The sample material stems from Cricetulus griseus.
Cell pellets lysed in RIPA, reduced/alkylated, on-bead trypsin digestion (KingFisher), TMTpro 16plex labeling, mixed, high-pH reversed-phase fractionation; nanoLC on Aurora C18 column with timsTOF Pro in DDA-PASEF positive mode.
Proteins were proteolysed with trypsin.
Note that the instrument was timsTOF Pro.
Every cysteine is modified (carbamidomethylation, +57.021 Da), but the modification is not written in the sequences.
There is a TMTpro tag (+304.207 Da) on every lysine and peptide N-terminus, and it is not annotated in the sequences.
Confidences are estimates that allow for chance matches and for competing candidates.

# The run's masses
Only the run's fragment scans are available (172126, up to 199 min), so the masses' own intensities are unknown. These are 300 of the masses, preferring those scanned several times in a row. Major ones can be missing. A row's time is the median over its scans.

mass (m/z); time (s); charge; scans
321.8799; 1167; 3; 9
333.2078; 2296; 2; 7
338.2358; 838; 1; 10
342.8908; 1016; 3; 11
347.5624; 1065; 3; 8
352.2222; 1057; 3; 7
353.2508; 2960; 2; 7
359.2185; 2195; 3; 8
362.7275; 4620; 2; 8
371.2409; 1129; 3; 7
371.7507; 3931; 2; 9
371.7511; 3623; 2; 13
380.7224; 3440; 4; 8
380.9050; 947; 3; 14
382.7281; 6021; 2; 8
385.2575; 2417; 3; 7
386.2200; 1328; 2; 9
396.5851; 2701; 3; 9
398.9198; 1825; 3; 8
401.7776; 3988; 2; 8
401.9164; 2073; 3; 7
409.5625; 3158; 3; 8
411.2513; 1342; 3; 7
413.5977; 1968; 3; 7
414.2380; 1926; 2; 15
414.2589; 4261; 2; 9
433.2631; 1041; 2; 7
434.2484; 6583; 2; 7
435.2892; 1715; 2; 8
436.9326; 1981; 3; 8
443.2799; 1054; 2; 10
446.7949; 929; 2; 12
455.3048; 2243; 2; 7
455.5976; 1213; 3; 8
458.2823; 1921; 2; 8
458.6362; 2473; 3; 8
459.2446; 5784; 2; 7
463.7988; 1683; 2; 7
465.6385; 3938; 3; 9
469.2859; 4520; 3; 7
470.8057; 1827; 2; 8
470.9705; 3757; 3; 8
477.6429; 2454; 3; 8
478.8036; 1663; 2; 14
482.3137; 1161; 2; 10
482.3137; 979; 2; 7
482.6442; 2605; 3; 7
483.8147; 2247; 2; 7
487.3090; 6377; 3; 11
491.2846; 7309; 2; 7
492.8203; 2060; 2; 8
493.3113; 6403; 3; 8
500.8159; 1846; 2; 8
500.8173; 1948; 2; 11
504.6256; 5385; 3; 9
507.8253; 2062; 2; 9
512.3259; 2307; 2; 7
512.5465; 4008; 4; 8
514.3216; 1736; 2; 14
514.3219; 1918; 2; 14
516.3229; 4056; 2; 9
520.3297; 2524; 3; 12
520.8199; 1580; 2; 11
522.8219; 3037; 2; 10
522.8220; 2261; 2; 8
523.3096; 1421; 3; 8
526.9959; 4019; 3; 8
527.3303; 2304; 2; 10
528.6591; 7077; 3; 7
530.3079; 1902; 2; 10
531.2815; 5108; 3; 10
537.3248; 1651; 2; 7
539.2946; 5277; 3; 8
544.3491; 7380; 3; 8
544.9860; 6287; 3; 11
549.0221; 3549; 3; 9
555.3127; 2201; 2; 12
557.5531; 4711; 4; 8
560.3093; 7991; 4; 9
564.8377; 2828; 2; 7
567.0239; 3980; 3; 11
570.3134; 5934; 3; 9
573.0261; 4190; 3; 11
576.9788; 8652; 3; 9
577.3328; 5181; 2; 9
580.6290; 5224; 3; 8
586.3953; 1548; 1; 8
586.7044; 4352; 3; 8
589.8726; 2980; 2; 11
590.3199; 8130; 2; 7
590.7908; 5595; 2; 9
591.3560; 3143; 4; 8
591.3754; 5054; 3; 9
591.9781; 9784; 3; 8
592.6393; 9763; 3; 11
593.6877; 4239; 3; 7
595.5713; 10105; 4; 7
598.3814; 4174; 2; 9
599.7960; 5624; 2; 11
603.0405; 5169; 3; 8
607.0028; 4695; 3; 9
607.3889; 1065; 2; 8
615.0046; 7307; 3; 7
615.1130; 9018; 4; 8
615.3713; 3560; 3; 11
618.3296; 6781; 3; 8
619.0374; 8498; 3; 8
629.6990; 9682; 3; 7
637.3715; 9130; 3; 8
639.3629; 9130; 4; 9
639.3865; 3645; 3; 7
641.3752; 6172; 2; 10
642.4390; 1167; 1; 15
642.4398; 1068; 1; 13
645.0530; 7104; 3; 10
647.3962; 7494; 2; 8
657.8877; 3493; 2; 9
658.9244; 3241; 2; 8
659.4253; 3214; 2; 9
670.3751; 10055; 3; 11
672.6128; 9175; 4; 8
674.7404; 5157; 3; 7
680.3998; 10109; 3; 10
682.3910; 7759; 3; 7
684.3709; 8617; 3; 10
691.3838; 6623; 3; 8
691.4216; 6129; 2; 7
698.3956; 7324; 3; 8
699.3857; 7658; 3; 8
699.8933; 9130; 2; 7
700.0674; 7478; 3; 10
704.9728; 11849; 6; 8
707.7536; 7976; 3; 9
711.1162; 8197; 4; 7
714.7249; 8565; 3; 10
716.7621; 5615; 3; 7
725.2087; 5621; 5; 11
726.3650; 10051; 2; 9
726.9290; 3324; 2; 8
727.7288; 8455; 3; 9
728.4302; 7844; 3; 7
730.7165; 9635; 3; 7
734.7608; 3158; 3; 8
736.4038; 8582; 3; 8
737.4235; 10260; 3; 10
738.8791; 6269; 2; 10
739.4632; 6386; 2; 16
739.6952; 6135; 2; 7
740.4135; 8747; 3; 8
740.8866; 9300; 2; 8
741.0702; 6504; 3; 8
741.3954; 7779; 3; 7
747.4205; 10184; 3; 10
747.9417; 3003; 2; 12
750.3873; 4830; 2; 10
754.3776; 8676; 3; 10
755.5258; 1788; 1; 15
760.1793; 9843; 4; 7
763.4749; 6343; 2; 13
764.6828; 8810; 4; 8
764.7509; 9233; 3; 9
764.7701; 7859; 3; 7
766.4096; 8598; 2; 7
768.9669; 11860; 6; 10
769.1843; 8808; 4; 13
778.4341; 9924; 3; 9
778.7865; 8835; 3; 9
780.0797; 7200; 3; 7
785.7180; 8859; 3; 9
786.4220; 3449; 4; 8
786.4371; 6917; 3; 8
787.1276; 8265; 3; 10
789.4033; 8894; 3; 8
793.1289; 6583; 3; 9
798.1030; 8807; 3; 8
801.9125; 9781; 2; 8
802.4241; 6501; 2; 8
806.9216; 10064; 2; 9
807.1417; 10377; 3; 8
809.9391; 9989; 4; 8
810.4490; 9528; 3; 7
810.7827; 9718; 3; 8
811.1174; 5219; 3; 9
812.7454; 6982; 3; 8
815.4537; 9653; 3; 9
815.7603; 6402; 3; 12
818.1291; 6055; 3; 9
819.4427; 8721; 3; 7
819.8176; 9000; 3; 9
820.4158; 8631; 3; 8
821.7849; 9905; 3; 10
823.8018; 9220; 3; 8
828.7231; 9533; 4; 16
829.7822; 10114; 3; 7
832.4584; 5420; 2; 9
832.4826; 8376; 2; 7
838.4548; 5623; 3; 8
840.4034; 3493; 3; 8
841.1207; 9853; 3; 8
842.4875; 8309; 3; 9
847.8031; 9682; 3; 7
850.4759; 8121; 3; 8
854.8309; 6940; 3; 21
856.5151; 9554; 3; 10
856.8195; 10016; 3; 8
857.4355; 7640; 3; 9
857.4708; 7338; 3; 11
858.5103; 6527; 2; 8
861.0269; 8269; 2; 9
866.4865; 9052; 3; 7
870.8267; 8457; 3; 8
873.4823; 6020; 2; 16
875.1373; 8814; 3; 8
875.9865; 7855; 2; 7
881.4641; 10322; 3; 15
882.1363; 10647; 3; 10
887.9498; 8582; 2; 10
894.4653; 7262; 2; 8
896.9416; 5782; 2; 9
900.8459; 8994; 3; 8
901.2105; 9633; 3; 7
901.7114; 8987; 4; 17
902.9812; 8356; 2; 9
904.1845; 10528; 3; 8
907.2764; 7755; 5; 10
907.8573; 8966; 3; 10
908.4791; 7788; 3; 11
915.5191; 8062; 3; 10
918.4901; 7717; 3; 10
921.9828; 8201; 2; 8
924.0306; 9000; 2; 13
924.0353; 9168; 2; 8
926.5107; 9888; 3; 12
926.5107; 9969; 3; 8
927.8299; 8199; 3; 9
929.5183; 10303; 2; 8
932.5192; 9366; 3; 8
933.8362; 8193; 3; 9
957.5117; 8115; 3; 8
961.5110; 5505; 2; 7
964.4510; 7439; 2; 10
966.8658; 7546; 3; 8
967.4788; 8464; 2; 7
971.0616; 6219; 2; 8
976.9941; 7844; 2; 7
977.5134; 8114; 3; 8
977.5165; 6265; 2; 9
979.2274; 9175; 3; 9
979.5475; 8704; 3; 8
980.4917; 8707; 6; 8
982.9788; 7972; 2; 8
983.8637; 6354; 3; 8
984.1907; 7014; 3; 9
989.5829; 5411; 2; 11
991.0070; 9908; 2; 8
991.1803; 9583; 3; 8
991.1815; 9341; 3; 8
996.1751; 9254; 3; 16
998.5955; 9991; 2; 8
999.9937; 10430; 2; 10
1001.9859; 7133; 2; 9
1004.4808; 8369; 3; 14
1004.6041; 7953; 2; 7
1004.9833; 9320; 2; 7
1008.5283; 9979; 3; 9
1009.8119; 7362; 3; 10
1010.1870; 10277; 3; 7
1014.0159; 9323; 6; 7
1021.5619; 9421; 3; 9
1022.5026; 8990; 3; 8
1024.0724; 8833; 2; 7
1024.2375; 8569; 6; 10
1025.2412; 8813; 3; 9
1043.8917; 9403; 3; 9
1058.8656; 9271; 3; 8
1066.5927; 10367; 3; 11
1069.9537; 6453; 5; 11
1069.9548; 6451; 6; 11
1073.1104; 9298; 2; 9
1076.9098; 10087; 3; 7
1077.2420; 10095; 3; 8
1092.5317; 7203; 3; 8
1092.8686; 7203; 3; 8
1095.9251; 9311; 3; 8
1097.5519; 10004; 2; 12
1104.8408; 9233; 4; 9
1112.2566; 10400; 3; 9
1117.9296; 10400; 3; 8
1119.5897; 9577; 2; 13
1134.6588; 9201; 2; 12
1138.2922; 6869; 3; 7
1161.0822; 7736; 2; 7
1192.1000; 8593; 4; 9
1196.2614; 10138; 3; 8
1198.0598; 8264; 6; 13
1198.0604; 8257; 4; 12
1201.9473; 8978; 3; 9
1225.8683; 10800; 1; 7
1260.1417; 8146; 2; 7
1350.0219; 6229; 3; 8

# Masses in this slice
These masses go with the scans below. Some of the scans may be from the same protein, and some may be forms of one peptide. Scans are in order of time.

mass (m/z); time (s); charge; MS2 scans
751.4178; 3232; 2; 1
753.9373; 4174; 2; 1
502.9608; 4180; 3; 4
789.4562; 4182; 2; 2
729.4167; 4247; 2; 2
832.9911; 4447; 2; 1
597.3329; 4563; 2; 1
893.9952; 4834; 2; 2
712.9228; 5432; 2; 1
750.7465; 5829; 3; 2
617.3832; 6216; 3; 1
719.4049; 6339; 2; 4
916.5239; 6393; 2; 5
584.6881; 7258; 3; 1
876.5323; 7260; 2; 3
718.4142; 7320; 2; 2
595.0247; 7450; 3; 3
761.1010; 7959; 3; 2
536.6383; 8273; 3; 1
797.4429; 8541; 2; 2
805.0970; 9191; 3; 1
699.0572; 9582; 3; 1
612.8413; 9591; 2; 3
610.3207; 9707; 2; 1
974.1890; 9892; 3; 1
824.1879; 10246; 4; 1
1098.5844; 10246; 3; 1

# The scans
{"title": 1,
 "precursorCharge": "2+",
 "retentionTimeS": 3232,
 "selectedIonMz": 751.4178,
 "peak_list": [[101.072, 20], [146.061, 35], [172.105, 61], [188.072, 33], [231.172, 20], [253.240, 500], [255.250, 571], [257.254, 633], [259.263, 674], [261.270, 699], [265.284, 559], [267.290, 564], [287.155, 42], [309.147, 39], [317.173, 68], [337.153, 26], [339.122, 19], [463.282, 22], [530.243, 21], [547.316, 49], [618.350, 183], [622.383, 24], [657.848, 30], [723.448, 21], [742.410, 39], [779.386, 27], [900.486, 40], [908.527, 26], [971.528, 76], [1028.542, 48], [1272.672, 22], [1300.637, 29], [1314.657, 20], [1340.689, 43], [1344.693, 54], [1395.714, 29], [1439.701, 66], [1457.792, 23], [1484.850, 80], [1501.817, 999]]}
Peptide call: TGMGGATGNK
Confidence: 0.90
From: Synaptojanin-1 (Synj1, A0A8C2LUM9)
Annotated peaks: 742.410 = parent-H2O++ | 908.527 = y(7) | 622.383 = y(3) | 463.282 = b(2)

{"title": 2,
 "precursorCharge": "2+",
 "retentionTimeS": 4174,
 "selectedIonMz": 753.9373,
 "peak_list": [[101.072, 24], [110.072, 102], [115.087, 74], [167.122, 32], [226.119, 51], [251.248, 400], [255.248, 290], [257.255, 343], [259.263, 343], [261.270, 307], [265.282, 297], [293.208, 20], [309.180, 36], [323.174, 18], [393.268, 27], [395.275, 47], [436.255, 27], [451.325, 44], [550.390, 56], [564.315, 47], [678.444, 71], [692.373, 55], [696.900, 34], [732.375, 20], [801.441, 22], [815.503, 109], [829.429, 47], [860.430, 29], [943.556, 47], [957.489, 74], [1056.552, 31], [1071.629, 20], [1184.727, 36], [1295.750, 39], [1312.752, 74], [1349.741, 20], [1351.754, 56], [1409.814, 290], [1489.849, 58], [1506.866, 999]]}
Peptide call: MQQHQVK
Confidence: 0.40
Close rivals: MQQHVQK (confidence 0.25)
Two adjacent residues could be the other way round.
Annotated peaks, taking the likeliest candidate: 1506.866 = parent | 815.503 = y(4) | 110.072 = imm H | 957.489 = b(5) | 678.444 = y(3) | 550.390 = y(2) | 692.373 = b(3) | 564.315 = b(2) | 943.556 = y(5) | 829.429 = b(4) | 451.325 = y(1) | 1056.552 = b(6) | 436.255 = b(1) | 101.072 = imm Q | 801.441 = a(4) | 1071.629 = y(6)

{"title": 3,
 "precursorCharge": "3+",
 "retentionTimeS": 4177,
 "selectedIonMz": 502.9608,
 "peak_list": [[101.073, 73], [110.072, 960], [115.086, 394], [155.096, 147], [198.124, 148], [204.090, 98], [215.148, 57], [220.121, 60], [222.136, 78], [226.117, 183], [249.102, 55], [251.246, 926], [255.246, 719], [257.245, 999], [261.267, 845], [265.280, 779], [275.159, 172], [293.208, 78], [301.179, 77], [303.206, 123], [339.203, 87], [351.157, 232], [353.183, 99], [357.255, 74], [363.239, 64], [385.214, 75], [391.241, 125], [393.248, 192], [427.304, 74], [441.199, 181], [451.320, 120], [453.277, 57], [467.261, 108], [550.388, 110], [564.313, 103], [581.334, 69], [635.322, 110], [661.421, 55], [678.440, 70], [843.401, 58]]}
Peptide call: no peptide assigned

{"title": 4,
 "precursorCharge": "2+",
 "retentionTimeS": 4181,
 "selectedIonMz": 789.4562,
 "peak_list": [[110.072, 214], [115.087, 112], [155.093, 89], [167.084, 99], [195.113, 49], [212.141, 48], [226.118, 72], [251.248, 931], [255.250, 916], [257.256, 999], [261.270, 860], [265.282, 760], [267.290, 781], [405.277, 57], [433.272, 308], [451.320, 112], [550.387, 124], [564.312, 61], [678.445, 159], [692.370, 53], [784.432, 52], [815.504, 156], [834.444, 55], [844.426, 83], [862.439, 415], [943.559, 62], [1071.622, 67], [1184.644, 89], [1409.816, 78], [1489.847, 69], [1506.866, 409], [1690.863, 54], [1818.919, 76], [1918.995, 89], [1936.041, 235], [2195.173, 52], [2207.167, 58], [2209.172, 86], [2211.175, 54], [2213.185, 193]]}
Peptide call: AMQQHVQK
Confidence: 0.80
Close rivals: AMQQHQVK (confidence 0.05)
Two adjacent residues could be the other way round.
From: Hsp70-binding protein 1 (LOC113837251, A0A3L7H5B7), if the peptide is right
Annotated peaks, taking the likeliest candidate: 110.072 = imm H | 678.445 = y(3) | 815.504 = y(4) | 451.320 = y(1) | 1071.622 = y(6) | 943.559 = y(5)

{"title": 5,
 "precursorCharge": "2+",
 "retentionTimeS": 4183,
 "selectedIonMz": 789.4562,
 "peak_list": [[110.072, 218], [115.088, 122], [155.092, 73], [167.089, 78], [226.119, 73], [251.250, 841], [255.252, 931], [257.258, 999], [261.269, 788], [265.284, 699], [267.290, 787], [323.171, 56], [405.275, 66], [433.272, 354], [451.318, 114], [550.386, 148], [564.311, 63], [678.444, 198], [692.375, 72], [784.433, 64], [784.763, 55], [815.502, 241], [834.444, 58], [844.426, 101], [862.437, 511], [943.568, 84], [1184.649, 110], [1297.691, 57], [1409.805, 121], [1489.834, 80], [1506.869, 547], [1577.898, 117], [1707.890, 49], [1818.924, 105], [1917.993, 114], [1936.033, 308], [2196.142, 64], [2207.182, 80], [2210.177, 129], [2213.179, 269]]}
Peptide call: AMQQHVQK
Confidence: 0.65
From: Hsp70-binding protein 1 (LOC113837251, A0A3L7H5B7), if the peptide is right
Annotated peaks: 815.502 = y(4) | 110.072 = imm H | 678.444 = y(3) | 451.318 = y(1) | 943.568 = y(5)
Probably co-isolated: QPCTAPPQLQQHQVK (3+), giving 550.386 = y(2) | 862.437 = b(5) | 1297.691 = b(9) | 1409.805 = y(9) | 1506.869 = y(10) | 1577.898 = y(11) | 1818.924 = b(13) | 1917.993 = b(14) | 1936.033 = y(14)

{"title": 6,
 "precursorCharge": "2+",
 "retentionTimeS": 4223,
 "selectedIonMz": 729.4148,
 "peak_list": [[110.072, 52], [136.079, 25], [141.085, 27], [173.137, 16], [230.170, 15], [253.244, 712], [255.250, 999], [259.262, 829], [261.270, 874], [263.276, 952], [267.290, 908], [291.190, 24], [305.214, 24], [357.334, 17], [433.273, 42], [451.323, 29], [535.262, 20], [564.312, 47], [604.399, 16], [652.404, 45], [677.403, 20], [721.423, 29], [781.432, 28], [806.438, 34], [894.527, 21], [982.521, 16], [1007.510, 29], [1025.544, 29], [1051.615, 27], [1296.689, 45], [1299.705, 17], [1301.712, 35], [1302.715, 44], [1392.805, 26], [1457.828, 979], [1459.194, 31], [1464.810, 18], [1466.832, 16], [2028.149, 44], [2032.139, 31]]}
Peptide call: QMLESNK
Confidence: 0.90
From: AP-3 complex subunit beta (Ap3b1, G3H316)
Annotated peaks: 1457.828 = parent | 564.312 = b(2) | 652.404 = y(3) | 433.273 = b(1) | 806.438 = b(4) | 1025.544 = y(6) | 1007.510 = b(6) | 451.323 = y(1) | 781.432 = y(4) | 305.214 = cleaved tag | 894.527 = y(5) | 677.403 = b(3)

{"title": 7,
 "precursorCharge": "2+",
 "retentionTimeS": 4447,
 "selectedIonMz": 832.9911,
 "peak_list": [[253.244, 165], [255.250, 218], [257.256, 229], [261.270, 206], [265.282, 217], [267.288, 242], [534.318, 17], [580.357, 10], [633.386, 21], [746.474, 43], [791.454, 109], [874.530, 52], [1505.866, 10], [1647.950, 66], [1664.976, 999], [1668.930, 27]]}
Peptide call: TQVLQPNEK
Confidence: 0.90
From: AFG3-like protein 1 (LOC100758986, G3GRP9)
Annotated peaks: 1664.976 = parent | 791.454 = y(4) | 874.530 = b(5) | 746.474 = b(4) | 633.386 = b(3) | 534.318 = b(2) | 580.357 = y(2)

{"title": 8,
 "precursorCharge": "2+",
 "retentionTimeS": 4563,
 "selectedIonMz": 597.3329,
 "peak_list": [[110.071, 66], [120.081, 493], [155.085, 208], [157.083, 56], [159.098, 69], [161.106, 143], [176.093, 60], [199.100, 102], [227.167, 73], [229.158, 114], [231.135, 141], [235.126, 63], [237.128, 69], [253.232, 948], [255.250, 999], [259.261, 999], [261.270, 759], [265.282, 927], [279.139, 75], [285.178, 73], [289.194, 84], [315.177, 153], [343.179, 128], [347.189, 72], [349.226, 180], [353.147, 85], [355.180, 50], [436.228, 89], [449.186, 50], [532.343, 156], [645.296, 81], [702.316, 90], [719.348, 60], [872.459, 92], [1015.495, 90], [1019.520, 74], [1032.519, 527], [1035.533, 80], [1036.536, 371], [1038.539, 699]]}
Peptide call: GLGPENFR
Confidence: 0.90
From: Transmembrane protein 97 (Tmem97, A0A3L7GLR1)
Annotated peaks: 120.081 = imm F | 532.343 = b(3) | 702.316 = y(6)-NH3 | 436.228 = y(3) | 645.296 = y(5)-NH3 | 719.348 = y(6)

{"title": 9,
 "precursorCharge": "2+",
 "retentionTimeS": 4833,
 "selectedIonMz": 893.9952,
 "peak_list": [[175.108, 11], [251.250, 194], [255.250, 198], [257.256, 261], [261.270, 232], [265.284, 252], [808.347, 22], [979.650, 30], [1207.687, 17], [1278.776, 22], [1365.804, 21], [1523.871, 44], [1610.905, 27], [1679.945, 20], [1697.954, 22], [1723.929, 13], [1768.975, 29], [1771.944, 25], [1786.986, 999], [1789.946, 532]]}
Peptide call: ELKPMASGTSSA
Confidence: 0.90
From: Choline transporter-like protein (A0A8C2MXP5)
Annotated peaks: 1786.986 = parent | 1523.871 = b(9) | 979.650 = b(3) | 1610.905 = b(10) | 1697.954 = b(11) | 1278.776 = b(6) | 808.347 = y(9) | 1365.804 = b(7) | 1679.945 = b(11)-H2O

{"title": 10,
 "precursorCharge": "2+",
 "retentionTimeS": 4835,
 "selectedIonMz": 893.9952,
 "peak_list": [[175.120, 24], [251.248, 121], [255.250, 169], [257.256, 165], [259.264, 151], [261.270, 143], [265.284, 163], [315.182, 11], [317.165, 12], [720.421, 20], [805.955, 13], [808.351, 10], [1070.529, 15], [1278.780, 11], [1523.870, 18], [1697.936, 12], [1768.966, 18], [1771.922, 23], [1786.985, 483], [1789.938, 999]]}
The same precursor as scan 9 and at about the same time. Recurring here: that scan's b(6), b(9), b(11) and y(9).
Peptide call: ELKPMASGTSSA
Confidence: 0.90
From: Choline transporter-like protein (A0A8C2MXP5)
Annotated peaks: 1786.985 = parent | 1523.870 = b(9) | 805.955 = b(10)++ | 1697.936 = b(11) | 1278.780 = b(6) | 808.351 = y(9)

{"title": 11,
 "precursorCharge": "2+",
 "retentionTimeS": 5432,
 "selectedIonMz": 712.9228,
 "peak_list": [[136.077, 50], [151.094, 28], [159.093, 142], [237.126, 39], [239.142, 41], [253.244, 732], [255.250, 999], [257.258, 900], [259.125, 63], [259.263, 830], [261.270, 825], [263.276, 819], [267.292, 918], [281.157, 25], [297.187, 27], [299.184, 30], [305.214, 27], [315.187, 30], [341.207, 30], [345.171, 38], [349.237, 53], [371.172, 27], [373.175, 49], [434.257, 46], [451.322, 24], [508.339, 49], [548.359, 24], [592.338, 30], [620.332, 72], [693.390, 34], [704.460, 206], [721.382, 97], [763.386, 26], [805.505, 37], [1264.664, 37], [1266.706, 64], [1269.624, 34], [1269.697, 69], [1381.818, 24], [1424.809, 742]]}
Peptide call: EWTPVGK
Confidence: 0.90
From: AP-3 complex subunit beta (Ap3b1, G3H316)
Annotated peaks: 704.460 = y(4) | 159.093 = imm W | 721.382 = b(3) | 620.332 = b(2) | 508.339 = y(2) | 434.257 = b(1) | 805.505 = y(5) | 693.390 = a(3) | 592.338 = a(2) | 305.214 = cleaved tag | 451.322 = y(1)

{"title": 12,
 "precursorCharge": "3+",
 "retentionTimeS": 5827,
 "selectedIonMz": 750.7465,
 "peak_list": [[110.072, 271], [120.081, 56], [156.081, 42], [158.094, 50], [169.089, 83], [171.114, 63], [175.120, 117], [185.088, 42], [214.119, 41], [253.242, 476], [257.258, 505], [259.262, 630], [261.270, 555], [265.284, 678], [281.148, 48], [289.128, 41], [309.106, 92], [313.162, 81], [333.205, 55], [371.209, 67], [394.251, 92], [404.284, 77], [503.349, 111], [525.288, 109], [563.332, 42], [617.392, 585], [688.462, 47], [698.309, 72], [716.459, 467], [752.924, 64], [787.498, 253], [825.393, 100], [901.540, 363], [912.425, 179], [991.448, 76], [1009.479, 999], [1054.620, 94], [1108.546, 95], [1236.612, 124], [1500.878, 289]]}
Peptide call: VVNVANLGAVPSGQDNVHR
Confidence: 0.99
From: AP-3 complex subunit beta (Ap3b1, G3H316)
Annotated peaks: 1009.479 = y(9) | 617.392 = b(3) | 716.459 = b(4) | 901.540 = b(6) | 110.072 = imm H | 787.498 = b(5) | 912.425 = y(8) | 1236.612 = y(12) | 175.120 = y(1) | 503.349 = b(2) | 525.288 = y(4) | 825.393 = y(7) | 1108.546 = y(10) | 1054.620 = b(8)-NH3 | 404.284 = b(1) | 171.114 = internal VA | 158.094 = y(1)-NH3 | 688.462 = a(4) | 214.119 = internal VN

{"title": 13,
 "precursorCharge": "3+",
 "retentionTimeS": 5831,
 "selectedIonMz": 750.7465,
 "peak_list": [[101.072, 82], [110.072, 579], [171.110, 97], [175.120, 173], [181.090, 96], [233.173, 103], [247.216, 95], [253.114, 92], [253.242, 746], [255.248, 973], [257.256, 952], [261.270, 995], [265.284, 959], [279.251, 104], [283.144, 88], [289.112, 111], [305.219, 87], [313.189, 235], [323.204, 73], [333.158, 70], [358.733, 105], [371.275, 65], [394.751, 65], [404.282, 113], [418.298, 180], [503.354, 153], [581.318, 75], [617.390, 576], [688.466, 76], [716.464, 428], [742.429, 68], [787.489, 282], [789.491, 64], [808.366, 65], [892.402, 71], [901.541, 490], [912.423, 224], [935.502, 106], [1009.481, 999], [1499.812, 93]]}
Same precursor as scan 12 and at about the same time. Shared peaks include that scan's b(2), b(3), b(4), b(5), b(6), y(1), y(8) and y(9).
Peptide call: VVNVANLGAVPSGQDNVHR
Confidence: 0.99
From: AP-3 complex subunit beta (Ap3b1, G3H316)
Annotated peaks: 1009.481 = y(9) | 110.072 = imm H | 617.390 = b(3) | 901.541 = b(6) | 716.464 = b(4) | 787.489 = b(5) | 313.189 = internal VNV | 912.423 = y(8) | 175.120 = y(1) | 503.354 = b(2) | 404.282 = b(1) | 101.072 = imm Q | 688.466 = a(4) | 808.366 = y(7)-NH3

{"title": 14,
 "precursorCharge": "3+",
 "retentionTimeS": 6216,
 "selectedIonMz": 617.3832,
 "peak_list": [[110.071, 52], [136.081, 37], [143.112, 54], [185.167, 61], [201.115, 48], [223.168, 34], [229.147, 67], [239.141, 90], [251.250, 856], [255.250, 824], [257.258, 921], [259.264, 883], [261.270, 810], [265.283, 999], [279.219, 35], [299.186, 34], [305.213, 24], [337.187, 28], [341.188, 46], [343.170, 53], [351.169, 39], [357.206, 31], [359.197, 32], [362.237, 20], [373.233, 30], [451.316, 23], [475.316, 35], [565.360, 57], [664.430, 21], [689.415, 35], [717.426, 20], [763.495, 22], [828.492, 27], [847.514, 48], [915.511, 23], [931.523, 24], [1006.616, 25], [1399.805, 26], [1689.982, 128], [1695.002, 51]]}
Peptide call: GLVDRLEVVNK
Confidence: 0.90
From: AFG3-like protein 1 (LOC100758986, G3GRP9)
Annotated peaks: 565.360 = y(2) | 475.316 = b(2) | 689.415 = b(4) | 828.492 = b(5)-NH3 | 1399.805 = b(10) | 305.213 = cleaved tag | 451.316 = y(1) | 763.495 = y(4) | 664.430 = y(3) | 362.237 = b(1)

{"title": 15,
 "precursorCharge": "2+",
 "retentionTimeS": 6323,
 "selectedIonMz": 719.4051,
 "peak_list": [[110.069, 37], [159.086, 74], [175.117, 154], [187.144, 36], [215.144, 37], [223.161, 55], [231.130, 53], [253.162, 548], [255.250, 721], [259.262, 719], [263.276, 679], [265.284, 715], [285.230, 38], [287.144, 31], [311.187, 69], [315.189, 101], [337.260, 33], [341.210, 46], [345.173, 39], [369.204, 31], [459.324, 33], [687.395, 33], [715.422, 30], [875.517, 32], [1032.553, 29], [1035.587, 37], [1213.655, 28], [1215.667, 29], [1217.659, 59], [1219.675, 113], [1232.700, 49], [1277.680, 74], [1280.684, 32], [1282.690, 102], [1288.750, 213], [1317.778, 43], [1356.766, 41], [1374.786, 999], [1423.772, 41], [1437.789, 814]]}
Peptide call: TLELLTQCR
Confidence: 0.65
From: AFG3-like protein 1 (LOC100758986, G3GRP9), if the peptide is right
Annotated peaks: 175.117 = y(1) | 1032.553 = y(8)

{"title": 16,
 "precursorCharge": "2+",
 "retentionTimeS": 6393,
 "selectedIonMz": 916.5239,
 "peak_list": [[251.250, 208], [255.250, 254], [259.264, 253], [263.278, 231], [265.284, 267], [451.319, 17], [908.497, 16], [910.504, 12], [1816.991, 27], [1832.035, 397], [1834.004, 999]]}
Peptide call: GGGLFSVGETTAK
Confidence: 0.60
From: AFG3-like protein 1 (LOC100758986, G3GRP9), if the peptide is right
Annotated peaks: 1832.035 = parent | 451.319 = y(1) | 910.504 = y(6)

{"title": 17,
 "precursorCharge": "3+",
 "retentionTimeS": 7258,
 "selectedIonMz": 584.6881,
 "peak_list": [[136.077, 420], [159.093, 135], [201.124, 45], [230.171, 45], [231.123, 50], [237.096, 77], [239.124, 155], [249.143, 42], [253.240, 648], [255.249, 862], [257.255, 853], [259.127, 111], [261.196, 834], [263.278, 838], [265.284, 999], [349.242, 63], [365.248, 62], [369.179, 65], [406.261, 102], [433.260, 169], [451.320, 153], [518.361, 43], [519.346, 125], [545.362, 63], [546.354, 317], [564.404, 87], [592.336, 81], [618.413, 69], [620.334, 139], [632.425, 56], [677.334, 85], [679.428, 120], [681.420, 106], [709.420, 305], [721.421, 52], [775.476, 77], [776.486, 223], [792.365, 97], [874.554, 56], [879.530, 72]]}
Peptide call: QIYIGPPDIK
Confidence: 0.99
From: AFG3-like protein 1 (LOC100758986, G3GRP9)
Annotated peaks: 136.077 = imm Y | 546.354 = b(2) | 709.420 = b(3) | 776.486 = y(4) | 451.320 = y(1) | 679.428 = y(3) | 681.420 = a(3) | 564.404 = y(2) | 879.530 = b(5) | 518.361 = a(2)

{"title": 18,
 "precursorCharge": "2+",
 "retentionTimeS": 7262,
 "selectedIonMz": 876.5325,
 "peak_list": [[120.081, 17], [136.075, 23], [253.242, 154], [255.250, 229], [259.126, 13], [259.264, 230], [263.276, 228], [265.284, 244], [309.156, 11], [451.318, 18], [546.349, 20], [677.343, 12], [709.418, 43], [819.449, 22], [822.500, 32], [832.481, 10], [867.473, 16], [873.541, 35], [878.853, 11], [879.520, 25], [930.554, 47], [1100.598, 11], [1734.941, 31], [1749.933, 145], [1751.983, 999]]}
Same neutral mass as scan 17, at another charge and at about the same time. Shared peaks include that scan's b(2), b(3), b(5) and y(1).
Peptide call: QIYIGPPDIK
Confidence: 0.90
From: AFG3-like protein 1 (LOC100758986, G3GRP9)
Annotated peaks: 930.554 = y(6) | 709.418 = b(3) | 873.541 = y(5) | 822.500 = b(4) | 879.520 = b(5) | 136.075 = imm Y | 546.349 = b(2) | 451.318 = y(1)

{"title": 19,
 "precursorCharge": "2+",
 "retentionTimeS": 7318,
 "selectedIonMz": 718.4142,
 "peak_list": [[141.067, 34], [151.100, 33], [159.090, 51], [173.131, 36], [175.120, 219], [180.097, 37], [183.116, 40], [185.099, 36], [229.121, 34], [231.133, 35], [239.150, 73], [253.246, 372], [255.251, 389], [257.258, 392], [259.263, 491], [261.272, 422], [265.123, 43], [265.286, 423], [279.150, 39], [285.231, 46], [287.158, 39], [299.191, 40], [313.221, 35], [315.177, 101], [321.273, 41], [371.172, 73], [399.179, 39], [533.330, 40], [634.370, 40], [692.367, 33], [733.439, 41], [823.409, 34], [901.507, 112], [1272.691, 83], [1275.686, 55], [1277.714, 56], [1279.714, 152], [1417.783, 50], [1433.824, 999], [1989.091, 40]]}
Peptide call: LGQVSFDLPR
Confidence: 0.60
From: AFG3-like protein 1 (LOC100758986, G3GRP9), if the peptide is right
Annotated peaks: 175.120 = y(1) | 315.177 = y(5)-H2O++

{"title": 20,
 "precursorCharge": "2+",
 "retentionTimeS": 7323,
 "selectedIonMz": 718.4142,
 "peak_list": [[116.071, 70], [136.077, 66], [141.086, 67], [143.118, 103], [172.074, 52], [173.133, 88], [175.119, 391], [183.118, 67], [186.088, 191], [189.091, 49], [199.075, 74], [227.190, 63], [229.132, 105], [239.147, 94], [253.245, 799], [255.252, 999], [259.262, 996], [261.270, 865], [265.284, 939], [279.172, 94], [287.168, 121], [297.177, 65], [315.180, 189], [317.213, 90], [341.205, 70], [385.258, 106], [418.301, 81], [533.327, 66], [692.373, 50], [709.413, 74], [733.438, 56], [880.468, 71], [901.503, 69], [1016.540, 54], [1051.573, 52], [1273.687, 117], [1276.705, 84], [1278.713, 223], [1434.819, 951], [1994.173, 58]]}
Peptide call: LGQVSFDLPR
Confidence: 0.90
From: AFG3-like protein 1 (LOC100758986, G3GRP9)
Annotated peaks: 175.119 = y(1) | 315.180 = y(5)-H2O++ | 385.258 = y(3) | 418.301 = b(1) | 709.413 = parent-H2O++ | 1051.573 = b(7)

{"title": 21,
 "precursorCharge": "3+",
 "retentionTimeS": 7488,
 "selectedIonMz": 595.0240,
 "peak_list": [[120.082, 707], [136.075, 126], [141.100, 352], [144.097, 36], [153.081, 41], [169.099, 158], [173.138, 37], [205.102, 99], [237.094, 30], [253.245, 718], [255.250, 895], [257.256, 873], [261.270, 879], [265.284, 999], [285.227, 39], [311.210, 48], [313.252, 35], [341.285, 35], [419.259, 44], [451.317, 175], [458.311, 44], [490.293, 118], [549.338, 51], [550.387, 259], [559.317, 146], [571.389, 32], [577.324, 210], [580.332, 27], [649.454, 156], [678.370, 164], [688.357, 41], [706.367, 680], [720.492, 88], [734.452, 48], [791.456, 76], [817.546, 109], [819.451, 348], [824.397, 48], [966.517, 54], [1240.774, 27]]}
Peptide call: NASELFPAVVK
Confidence: 0.99
From: AP-3 complex subunit beta (Ap3b1, G3H316)
Annotated peaks: 120.082 = imm F | 706.367 = b(4) | 819.451 = b(5) | 550.387 = y(2) | 577.324 = b(3) | 451.317 = y(1) | 678.370 = a(4) | 649.454 = y(3) | 559.317 = b(3)-H2O | 490.293 = b(2) | 817.546 = y(5) | 720.492 = y(4) | 791.456 = a(5) | 966.517 = b(6) | 419.259 = b(1) | 688.357 = b(4)-H2O

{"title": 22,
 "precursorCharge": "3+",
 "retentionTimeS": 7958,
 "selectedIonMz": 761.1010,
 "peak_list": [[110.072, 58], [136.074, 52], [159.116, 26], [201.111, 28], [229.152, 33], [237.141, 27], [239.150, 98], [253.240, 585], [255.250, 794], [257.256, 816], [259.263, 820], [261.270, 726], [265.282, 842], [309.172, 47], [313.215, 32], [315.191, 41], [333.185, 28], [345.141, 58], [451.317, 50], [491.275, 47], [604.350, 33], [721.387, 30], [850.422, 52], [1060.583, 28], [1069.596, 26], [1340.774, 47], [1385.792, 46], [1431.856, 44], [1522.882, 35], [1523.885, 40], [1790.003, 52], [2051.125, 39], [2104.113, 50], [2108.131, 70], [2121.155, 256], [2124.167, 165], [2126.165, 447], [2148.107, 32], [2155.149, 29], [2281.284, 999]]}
Peptide call: ADMVELLGPRPFAEK
Confidence: 0.90
From: AFG3-like protein 1 (LOC100758986, G3GRP9)
Annotated peaks: 2281.284 = parent | 850.422 = b(5) | 451.317 = y(1) | 491.275 = b(2) | 1431.856 = y(10) | 721.387 = b(4)

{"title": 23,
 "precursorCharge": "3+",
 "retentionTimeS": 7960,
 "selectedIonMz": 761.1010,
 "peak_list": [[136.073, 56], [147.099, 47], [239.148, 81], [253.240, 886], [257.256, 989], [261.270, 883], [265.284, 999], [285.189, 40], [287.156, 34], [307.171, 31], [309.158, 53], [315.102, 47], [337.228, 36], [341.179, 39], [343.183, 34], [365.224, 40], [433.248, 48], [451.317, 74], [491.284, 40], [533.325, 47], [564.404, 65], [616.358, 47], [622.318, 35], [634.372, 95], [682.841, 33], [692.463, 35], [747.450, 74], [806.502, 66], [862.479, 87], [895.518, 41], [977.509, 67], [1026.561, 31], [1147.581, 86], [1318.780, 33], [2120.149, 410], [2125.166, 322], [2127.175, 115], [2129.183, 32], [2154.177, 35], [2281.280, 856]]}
Peptide call: ADMVELLGPRPFAEK
Confidence: 0.90
From: AFG3-like protein 1 (LOC100758986, G3GRP9)
Annotated peaks: 2281.280 = parent | 634.372 = y(3)-NH3 | 451.317 = y(1) | 895.518 = y(5) | 622.318 = b(3) | 1318.780 = y(9)

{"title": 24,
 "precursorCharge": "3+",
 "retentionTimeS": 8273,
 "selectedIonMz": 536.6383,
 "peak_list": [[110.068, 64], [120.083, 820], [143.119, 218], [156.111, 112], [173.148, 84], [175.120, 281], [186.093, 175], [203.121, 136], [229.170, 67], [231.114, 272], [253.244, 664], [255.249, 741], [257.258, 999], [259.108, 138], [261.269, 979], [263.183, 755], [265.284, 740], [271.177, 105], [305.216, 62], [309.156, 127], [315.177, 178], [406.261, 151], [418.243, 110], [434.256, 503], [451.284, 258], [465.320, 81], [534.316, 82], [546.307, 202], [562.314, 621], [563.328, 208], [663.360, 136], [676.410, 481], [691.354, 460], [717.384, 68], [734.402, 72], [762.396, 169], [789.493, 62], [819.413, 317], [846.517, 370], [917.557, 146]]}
Peptide call: EQEAGLLQFLR
Confidence: 0.99
From: Hsp70-binding protein 1 (LOC113837251, A0A3L7H5B7)
Annotated peaks: 120.083 = imm F | 562.314 = b(2) | 434.256 = b(1) | 676.410 = y(5) | 691.354 = b(3) | 846.517 = y(7) | 819.413 = b(5) | 175.120 = y(1) | 563.328 = y(4) | 546.307 = y(4)-NH3 | 762.396 = b(4) | 406.261 = a(1) | 917.557 = y(8) | 663.360 = a(3) | 418.243 = y(3)-NH3 | 271.177 = y(2)-NH3 | 534.316 = a(2) | 734.402 = a(4) | 789.493 = y(6) | 305.216 = cleaved tag

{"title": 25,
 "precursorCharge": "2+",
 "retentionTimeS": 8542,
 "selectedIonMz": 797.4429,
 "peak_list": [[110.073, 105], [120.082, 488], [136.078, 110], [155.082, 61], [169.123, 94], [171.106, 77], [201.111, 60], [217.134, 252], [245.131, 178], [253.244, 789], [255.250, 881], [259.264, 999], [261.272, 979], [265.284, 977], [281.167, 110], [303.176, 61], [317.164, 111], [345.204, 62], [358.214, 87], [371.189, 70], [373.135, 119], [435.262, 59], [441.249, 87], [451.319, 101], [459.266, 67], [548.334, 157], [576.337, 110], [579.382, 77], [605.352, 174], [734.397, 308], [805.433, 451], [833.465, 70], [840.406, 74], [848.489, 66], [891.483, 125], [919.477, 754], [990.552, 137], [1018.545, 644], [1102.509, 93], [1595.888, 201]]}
Peptide call: ATAGEANVPFITV
Confidence: 0.99
From: AFG3-like protein 1 (LOC100758986, G3GRP9)
Annotated peaks: 919.477 = b(7) | 1018.545 = b(8) | 120.082 = imm F | 805.433 = b(6) | 734.397 = b(5) | 605.352 = b(4) | 548.334 = b(3) | 990.552 = a(8) | 891.483 = a(7) | 576.337 = y(5) | 358.214 = internal PFI

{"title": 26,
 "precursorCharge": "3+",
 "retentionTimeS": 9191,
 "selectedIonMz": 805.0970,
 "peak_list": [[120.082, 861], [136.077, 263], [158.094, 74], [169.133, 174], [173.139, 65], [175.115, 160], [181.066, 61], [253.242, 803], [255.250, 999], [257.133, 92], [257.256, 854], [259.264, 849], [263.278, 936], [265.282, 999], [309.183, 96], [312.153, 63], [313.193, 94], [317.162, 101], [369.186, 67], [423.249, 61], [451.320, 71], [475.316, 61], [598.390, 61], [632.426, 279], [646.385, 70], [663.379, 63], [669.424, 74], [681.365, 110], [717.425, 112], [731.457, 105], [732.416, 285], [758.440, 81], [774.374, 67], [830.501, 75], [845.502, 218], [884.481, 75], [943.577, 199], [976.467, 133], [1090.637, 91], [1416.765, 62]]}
Peptide call: VAEQLFFGQITTGAQDDLR
Confidence: 0.90
From: AFG3-like protein 1 (LOC100758986, G3GRP9)
Annotated peaks: 120.082 = imm F | 732.416 = b(4) | 845.502 = b(5) | 976.467 = y(9) | 158.094 = y(1)-NH3 | 774.374 = y(7) | 475.316 = b(2)

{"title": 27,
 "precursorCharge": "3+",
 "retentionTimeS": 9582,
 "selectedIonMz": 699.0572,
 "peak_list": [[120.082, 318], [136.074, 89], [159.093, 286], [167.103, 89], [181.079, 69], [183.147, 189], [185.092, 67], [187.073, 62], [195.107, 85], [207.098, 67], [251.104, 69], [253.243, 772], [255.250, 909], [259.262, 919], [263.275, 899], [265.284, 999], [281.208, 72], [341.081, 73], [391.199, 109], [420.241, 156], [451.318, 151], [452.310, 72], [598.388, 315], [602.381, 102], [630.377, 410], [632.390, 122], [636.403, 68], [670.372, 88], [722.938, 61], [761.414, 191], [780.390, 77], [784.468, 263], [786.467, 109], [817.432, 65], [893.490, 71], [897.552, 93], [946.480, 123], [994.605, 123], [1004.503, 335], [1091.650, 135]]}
Peptide call: DPLMQDPPLWFK
Confidence: 0.99
From: Transmembrane protein 97 (Tmem97, A0A3L7GLR1)
Annotated peaks: 630.377 = b(3) | 1004.503 = b(6) | 120.082 = imm F | 598.388 = y(2) | 159.093 = imm W | 784.468 = y(3) | 761.414 = b(4) | 420.241 = b(1) | 451.318 = y(1) | 1091.650 = y(6) | 994.605 = y(5) | 602.381 = a(3) | 897.552 = y(4)

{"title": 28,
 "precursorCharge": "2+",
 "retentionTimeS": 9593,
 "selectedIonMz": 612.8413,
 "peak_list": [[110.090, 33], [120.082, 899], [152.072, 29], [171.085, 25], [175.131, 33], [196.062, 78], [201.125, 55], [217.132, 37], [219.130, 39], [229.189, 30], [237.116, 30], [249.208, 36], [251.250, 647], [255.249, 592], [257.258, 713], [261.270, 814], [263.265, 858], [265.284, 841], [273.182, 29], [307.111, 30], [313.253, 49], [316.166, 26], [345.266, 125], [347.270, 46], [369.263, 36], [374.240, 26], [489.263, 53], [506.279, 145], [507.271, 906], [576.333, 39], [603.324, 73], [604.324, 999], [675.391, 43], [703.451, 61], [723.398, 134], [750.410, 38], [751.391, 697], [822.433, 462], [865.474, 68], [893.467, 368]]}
Peptide call: SDPFAALSL
Confidence: 0.99
From: Synaptojanin-1 (Synj1, A0A8C2LUM9)
Annotated peaks: 604.324 = b(3) | 507.271 = b(2) | 120.082 = imm F | 751.391 = b(4) | 822.433 = b(5) | 893.467 = b(6) | 723.398 = a(4) | 865.474 = a(6) | 201.125 = y(2)-H2O | 489.263 = b(2)-H2O | 219.130 = y(2) | 576.333 = a(3) | 316.166 = internal PFA

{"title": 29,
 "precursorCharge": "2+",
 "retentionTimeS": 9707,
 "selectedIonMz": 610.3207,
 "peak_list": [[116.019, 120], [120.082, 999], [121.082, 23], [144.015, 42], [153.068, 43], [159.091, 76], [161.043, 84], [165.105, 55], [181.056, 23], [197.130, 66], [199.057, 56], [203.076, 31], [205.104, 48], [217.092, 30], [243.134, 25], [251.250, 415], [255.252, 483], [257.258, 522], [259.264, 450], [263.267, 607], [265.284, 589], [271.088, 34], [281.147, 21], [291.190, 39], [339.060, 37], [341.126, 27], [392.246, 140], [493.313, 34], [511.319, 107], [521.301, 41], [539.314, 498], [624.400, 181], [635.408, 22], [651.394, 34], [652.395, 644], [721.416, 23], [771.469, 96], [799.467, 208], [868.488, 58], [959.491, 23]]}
Peptide call: SFLFCEL
Confidence: 0.90
From: Transmembrane protein 97 (Tmem97, A0A3L7GLR1)
Annotated peaks: 120.082 = imm F | 652.395 = b(3) | 539.314 = b(2) | 799.467 = b(4) | 624.400 = a(3) | 392.246 = b(1) | 511.319 = a(2) | 771.469 = a(4) | 521.301 = b(2)-H2O | 243.134 = y(2)-H2O | 959.491 = b(5)

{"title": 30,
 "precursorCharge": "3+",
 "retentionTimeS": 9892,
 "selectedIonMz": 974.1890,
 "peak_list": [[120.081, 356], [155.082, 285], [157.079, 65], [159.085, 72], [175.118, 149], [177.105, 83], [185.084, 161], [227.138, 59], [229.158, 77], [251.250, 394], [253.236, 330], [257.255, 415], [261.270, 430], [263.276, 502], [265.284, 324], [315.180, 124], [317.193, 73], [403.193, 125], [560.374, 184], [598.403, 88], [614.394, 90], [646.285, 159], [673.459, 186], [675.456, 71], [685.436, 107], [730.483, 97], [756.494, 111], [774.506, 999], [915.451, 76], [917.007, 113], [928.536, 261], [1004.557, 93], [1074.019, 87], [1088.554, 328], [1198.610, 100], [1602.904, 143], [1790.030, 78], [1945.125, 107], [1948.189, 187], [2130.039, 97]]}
Peptide call: LAALTPGFTGADISNVCNEAALIAAR
Confidence: 0.90
From: AFG3-like protein 1 (LOC100758986, G3GRP9)
Annotated peaks: 774.506 = b(5) | 120.081 = imm F | 1088.554 = y(10) | 673.459 = b(4) | 560.374 = b(3) | 175.118 = y(1) | 756.494 = b(5)-H2O | 685.436 = y(7) | 2130.039 = y(21)-NH3 | 614.394 = y(6) | 1074.019 = y(21)++ | 317.193 = y(3)

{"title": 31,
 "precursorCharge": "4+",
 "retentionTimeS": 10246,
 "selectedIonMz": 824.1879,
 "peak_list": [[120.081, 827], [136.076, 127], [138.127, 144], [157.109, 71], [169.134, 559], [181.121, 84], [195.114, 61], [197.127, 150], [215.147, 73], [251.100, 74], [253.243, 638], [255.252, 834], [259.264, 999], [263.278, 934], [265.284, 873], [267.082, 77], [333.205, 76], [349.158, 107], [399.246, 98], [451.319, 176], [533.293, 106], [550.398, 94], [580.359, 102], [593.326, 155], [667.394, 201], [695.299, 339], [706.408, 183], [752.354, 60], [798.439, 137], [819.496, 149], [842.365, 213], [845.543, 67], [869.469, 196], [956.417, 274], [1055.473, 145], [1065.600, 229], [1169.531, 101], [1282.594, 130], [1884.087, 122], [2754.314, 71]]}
Peptide call: DDCFNVNIQPPVGELLLPVAMSEK
Confidence: 0.99
From: AP-3 complex subunit beta (Ap3b1, G3H316)
Annotated peaks: 120.081 = imm F | 695.299 = b(3) | 956.417 = b(5) | 1065.600 = y(7) | 842.365 = b(4) | 667.394 = y(3) | 869.469 = y(5) | 451.319 = y(1) | 593.326 = internal PPVGEL | 1055.473 = b(6) | 798.439 = y(4) | 1282.594 = b(8) | 1884.087 = y(15) | 533.293 = y(7)++ | 580.359 = y(2) | 1169.531 = b(7)

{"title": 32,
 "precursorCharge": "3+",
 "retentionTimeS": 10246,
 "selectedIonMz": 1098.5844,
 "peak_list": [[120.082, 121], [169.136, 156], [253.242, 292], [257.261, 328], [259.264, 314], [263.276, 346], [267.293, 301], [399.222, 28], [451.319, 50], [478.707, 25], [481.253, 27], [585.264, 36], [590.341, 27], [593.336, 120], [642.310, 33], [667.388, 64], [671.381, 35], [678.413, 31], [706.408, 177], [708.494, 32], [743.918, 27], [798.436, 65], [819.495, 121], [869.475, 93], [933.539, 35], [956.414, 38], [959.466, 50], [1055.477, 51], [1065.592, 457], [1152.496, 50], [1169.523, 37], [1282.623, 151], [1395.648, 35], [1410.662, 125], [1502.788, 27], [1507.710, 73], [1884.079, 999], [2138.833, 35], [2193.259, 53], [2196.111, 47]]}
The same neutral mass as scan 31, in a different charge state and at about the same time. Recurring here: that scan's b(6), b(7), y(1), y(3), y(4), y(5), y(7) and y(15).
Peptide call: DDCFNVNIQPPVGELLLPVAMSEK
Confidence: 0.90
From: AP-3 complex subunit beta (Ap3b1, G3H316)
Annotated peaks: 1884.079 = y(15) | 1065.592 = y(7) | 1282.623 = b(8) | 1410.662 = b(9) | 120.082 = imm F | 869.475 = y(5) | 1507.710 = b(10) | 798.436 = y(4) | 667.388 = y(3) | 1055.477 = b(6) | 1152.496 = b(7)-NH3 | 451.319 = y(1) | 956.414 = b(5) | 1169.523 = b(7) | 933.539 = y(15)-H2O++ | 399.222 = internal VGEL

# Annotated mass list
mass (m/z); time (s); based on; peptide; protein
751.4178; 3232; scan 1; TGMGGATGNK; Synj1
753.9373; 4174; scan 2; MQQHQVK (only a guess); -
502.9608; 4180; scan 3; no label; -
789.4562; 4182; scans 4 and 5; AMQQHVQK (uncertain); Hsp70-binding protein 1 (A0A3L7H5B7), if the peptide is right
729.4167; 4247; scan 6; QMLESNK; Ap3b1
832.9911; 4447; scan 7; TQVLQPNEK; AFG3-like protein 1 (G3GRP9)
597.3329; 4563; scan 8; GLGPENFR; Tmem97
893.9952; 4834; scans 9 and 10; ELKPMASGTSSA; Choline transporter-like protein (A0A8C2MXP5)
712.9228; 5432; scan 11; EWTPVGK; Ap3b1
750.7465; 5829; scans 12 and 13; VVNVANLGAVPSGQDNVHR; Ap3b1
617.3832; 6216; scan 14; GLVDRLEVVNK; AFG3-like protein 1 (G3GRP9)
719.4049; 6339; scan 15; TLELLTQCR (uncertain); AFG3-like protein 1 (G3GRP9), if the peptide is right
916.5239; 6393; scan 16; GGGLFSVGETTAK (uncertain); AFG3-like protein 1 (G3GRP9), if the peptide is right
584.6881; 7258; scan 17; QIYIGPPDIK; AFG3-like protein 1 (G3GRP9)
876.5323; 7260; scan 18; QIYIGPPDIK; AFG3-like protein 1 (G3GRP9)
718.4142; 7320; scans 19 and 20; LGQVSFDLPR; AFG3-like protein 1 (G3GRP9)
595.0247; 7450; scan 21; NASELFPAVVK; Ap3b1
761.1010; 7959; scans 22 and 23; ADMVELLGPRPFAEK; AFG3-like protein 1 (G3GRP9)
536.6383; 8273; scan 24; EQEAGLLQFLR; Hsp70-binding protein 1 (A0A3L7H5B7)
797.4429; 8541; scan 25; ATAGEANVPFITV; AFG3-like protein 1 (G3GRP9)
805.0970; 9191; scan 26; VAEQLFFGQITTGAQDDLR; AFG3-like protein 1 (G3GRP9)
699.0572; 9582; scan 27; DPLMQDPPLWFK; Tmem97
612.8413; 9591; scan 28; SDPFAALSL; Synj1
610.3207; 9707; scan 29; SFLFCEL; Tmem97
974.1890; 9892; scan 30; LAALTPGFTGADISNVCNEAALIAAR; AFG3-like protein 1 (G3GRP9)
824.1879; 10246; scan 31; DDCFNVNIQPPVGELLLPVAMSEK; Ap3b1
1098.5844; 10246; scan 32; DDCFNVNIQPPVGELLLPVAMSEK; Ap3b1

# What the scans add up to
- Scans 1 and 28: 2 peptides of Synaptojanin-1 (Synj1, A0A8C2LUM9). These scans cover residues 699-708 and 1358-1366 of its 1599 residues.
- Scans 6, 11, 12, 13, 21, 31 and 32: 5 peptides of AP-3 complex subunit beta (Ap3b1, G3H316). These scans cover residues 49-55, 75-85, 658-664, 965-988 and 1023-1041 of its 1091 residues.
- Scans 7, 14, 17, 18, 20, 22, 23, 25, 26 and 30: 8 peptides of AFG3-like protein 1 (LOC100758986, G3GRP9). These scans cover residues 178-188, 352-364, 464-473, 501-526, 552-560, 625-643, 662-671 and 731-745 of its 789 residues. Scans 15, 16 and 19 may belong here too.
- Scans 8, 27 and 29: 3 peptides of Transmembrane protein 97 (Tmem97, A0A3L7GLR1). These scans cover residues 56-74 and 131-138 of its 176 residues.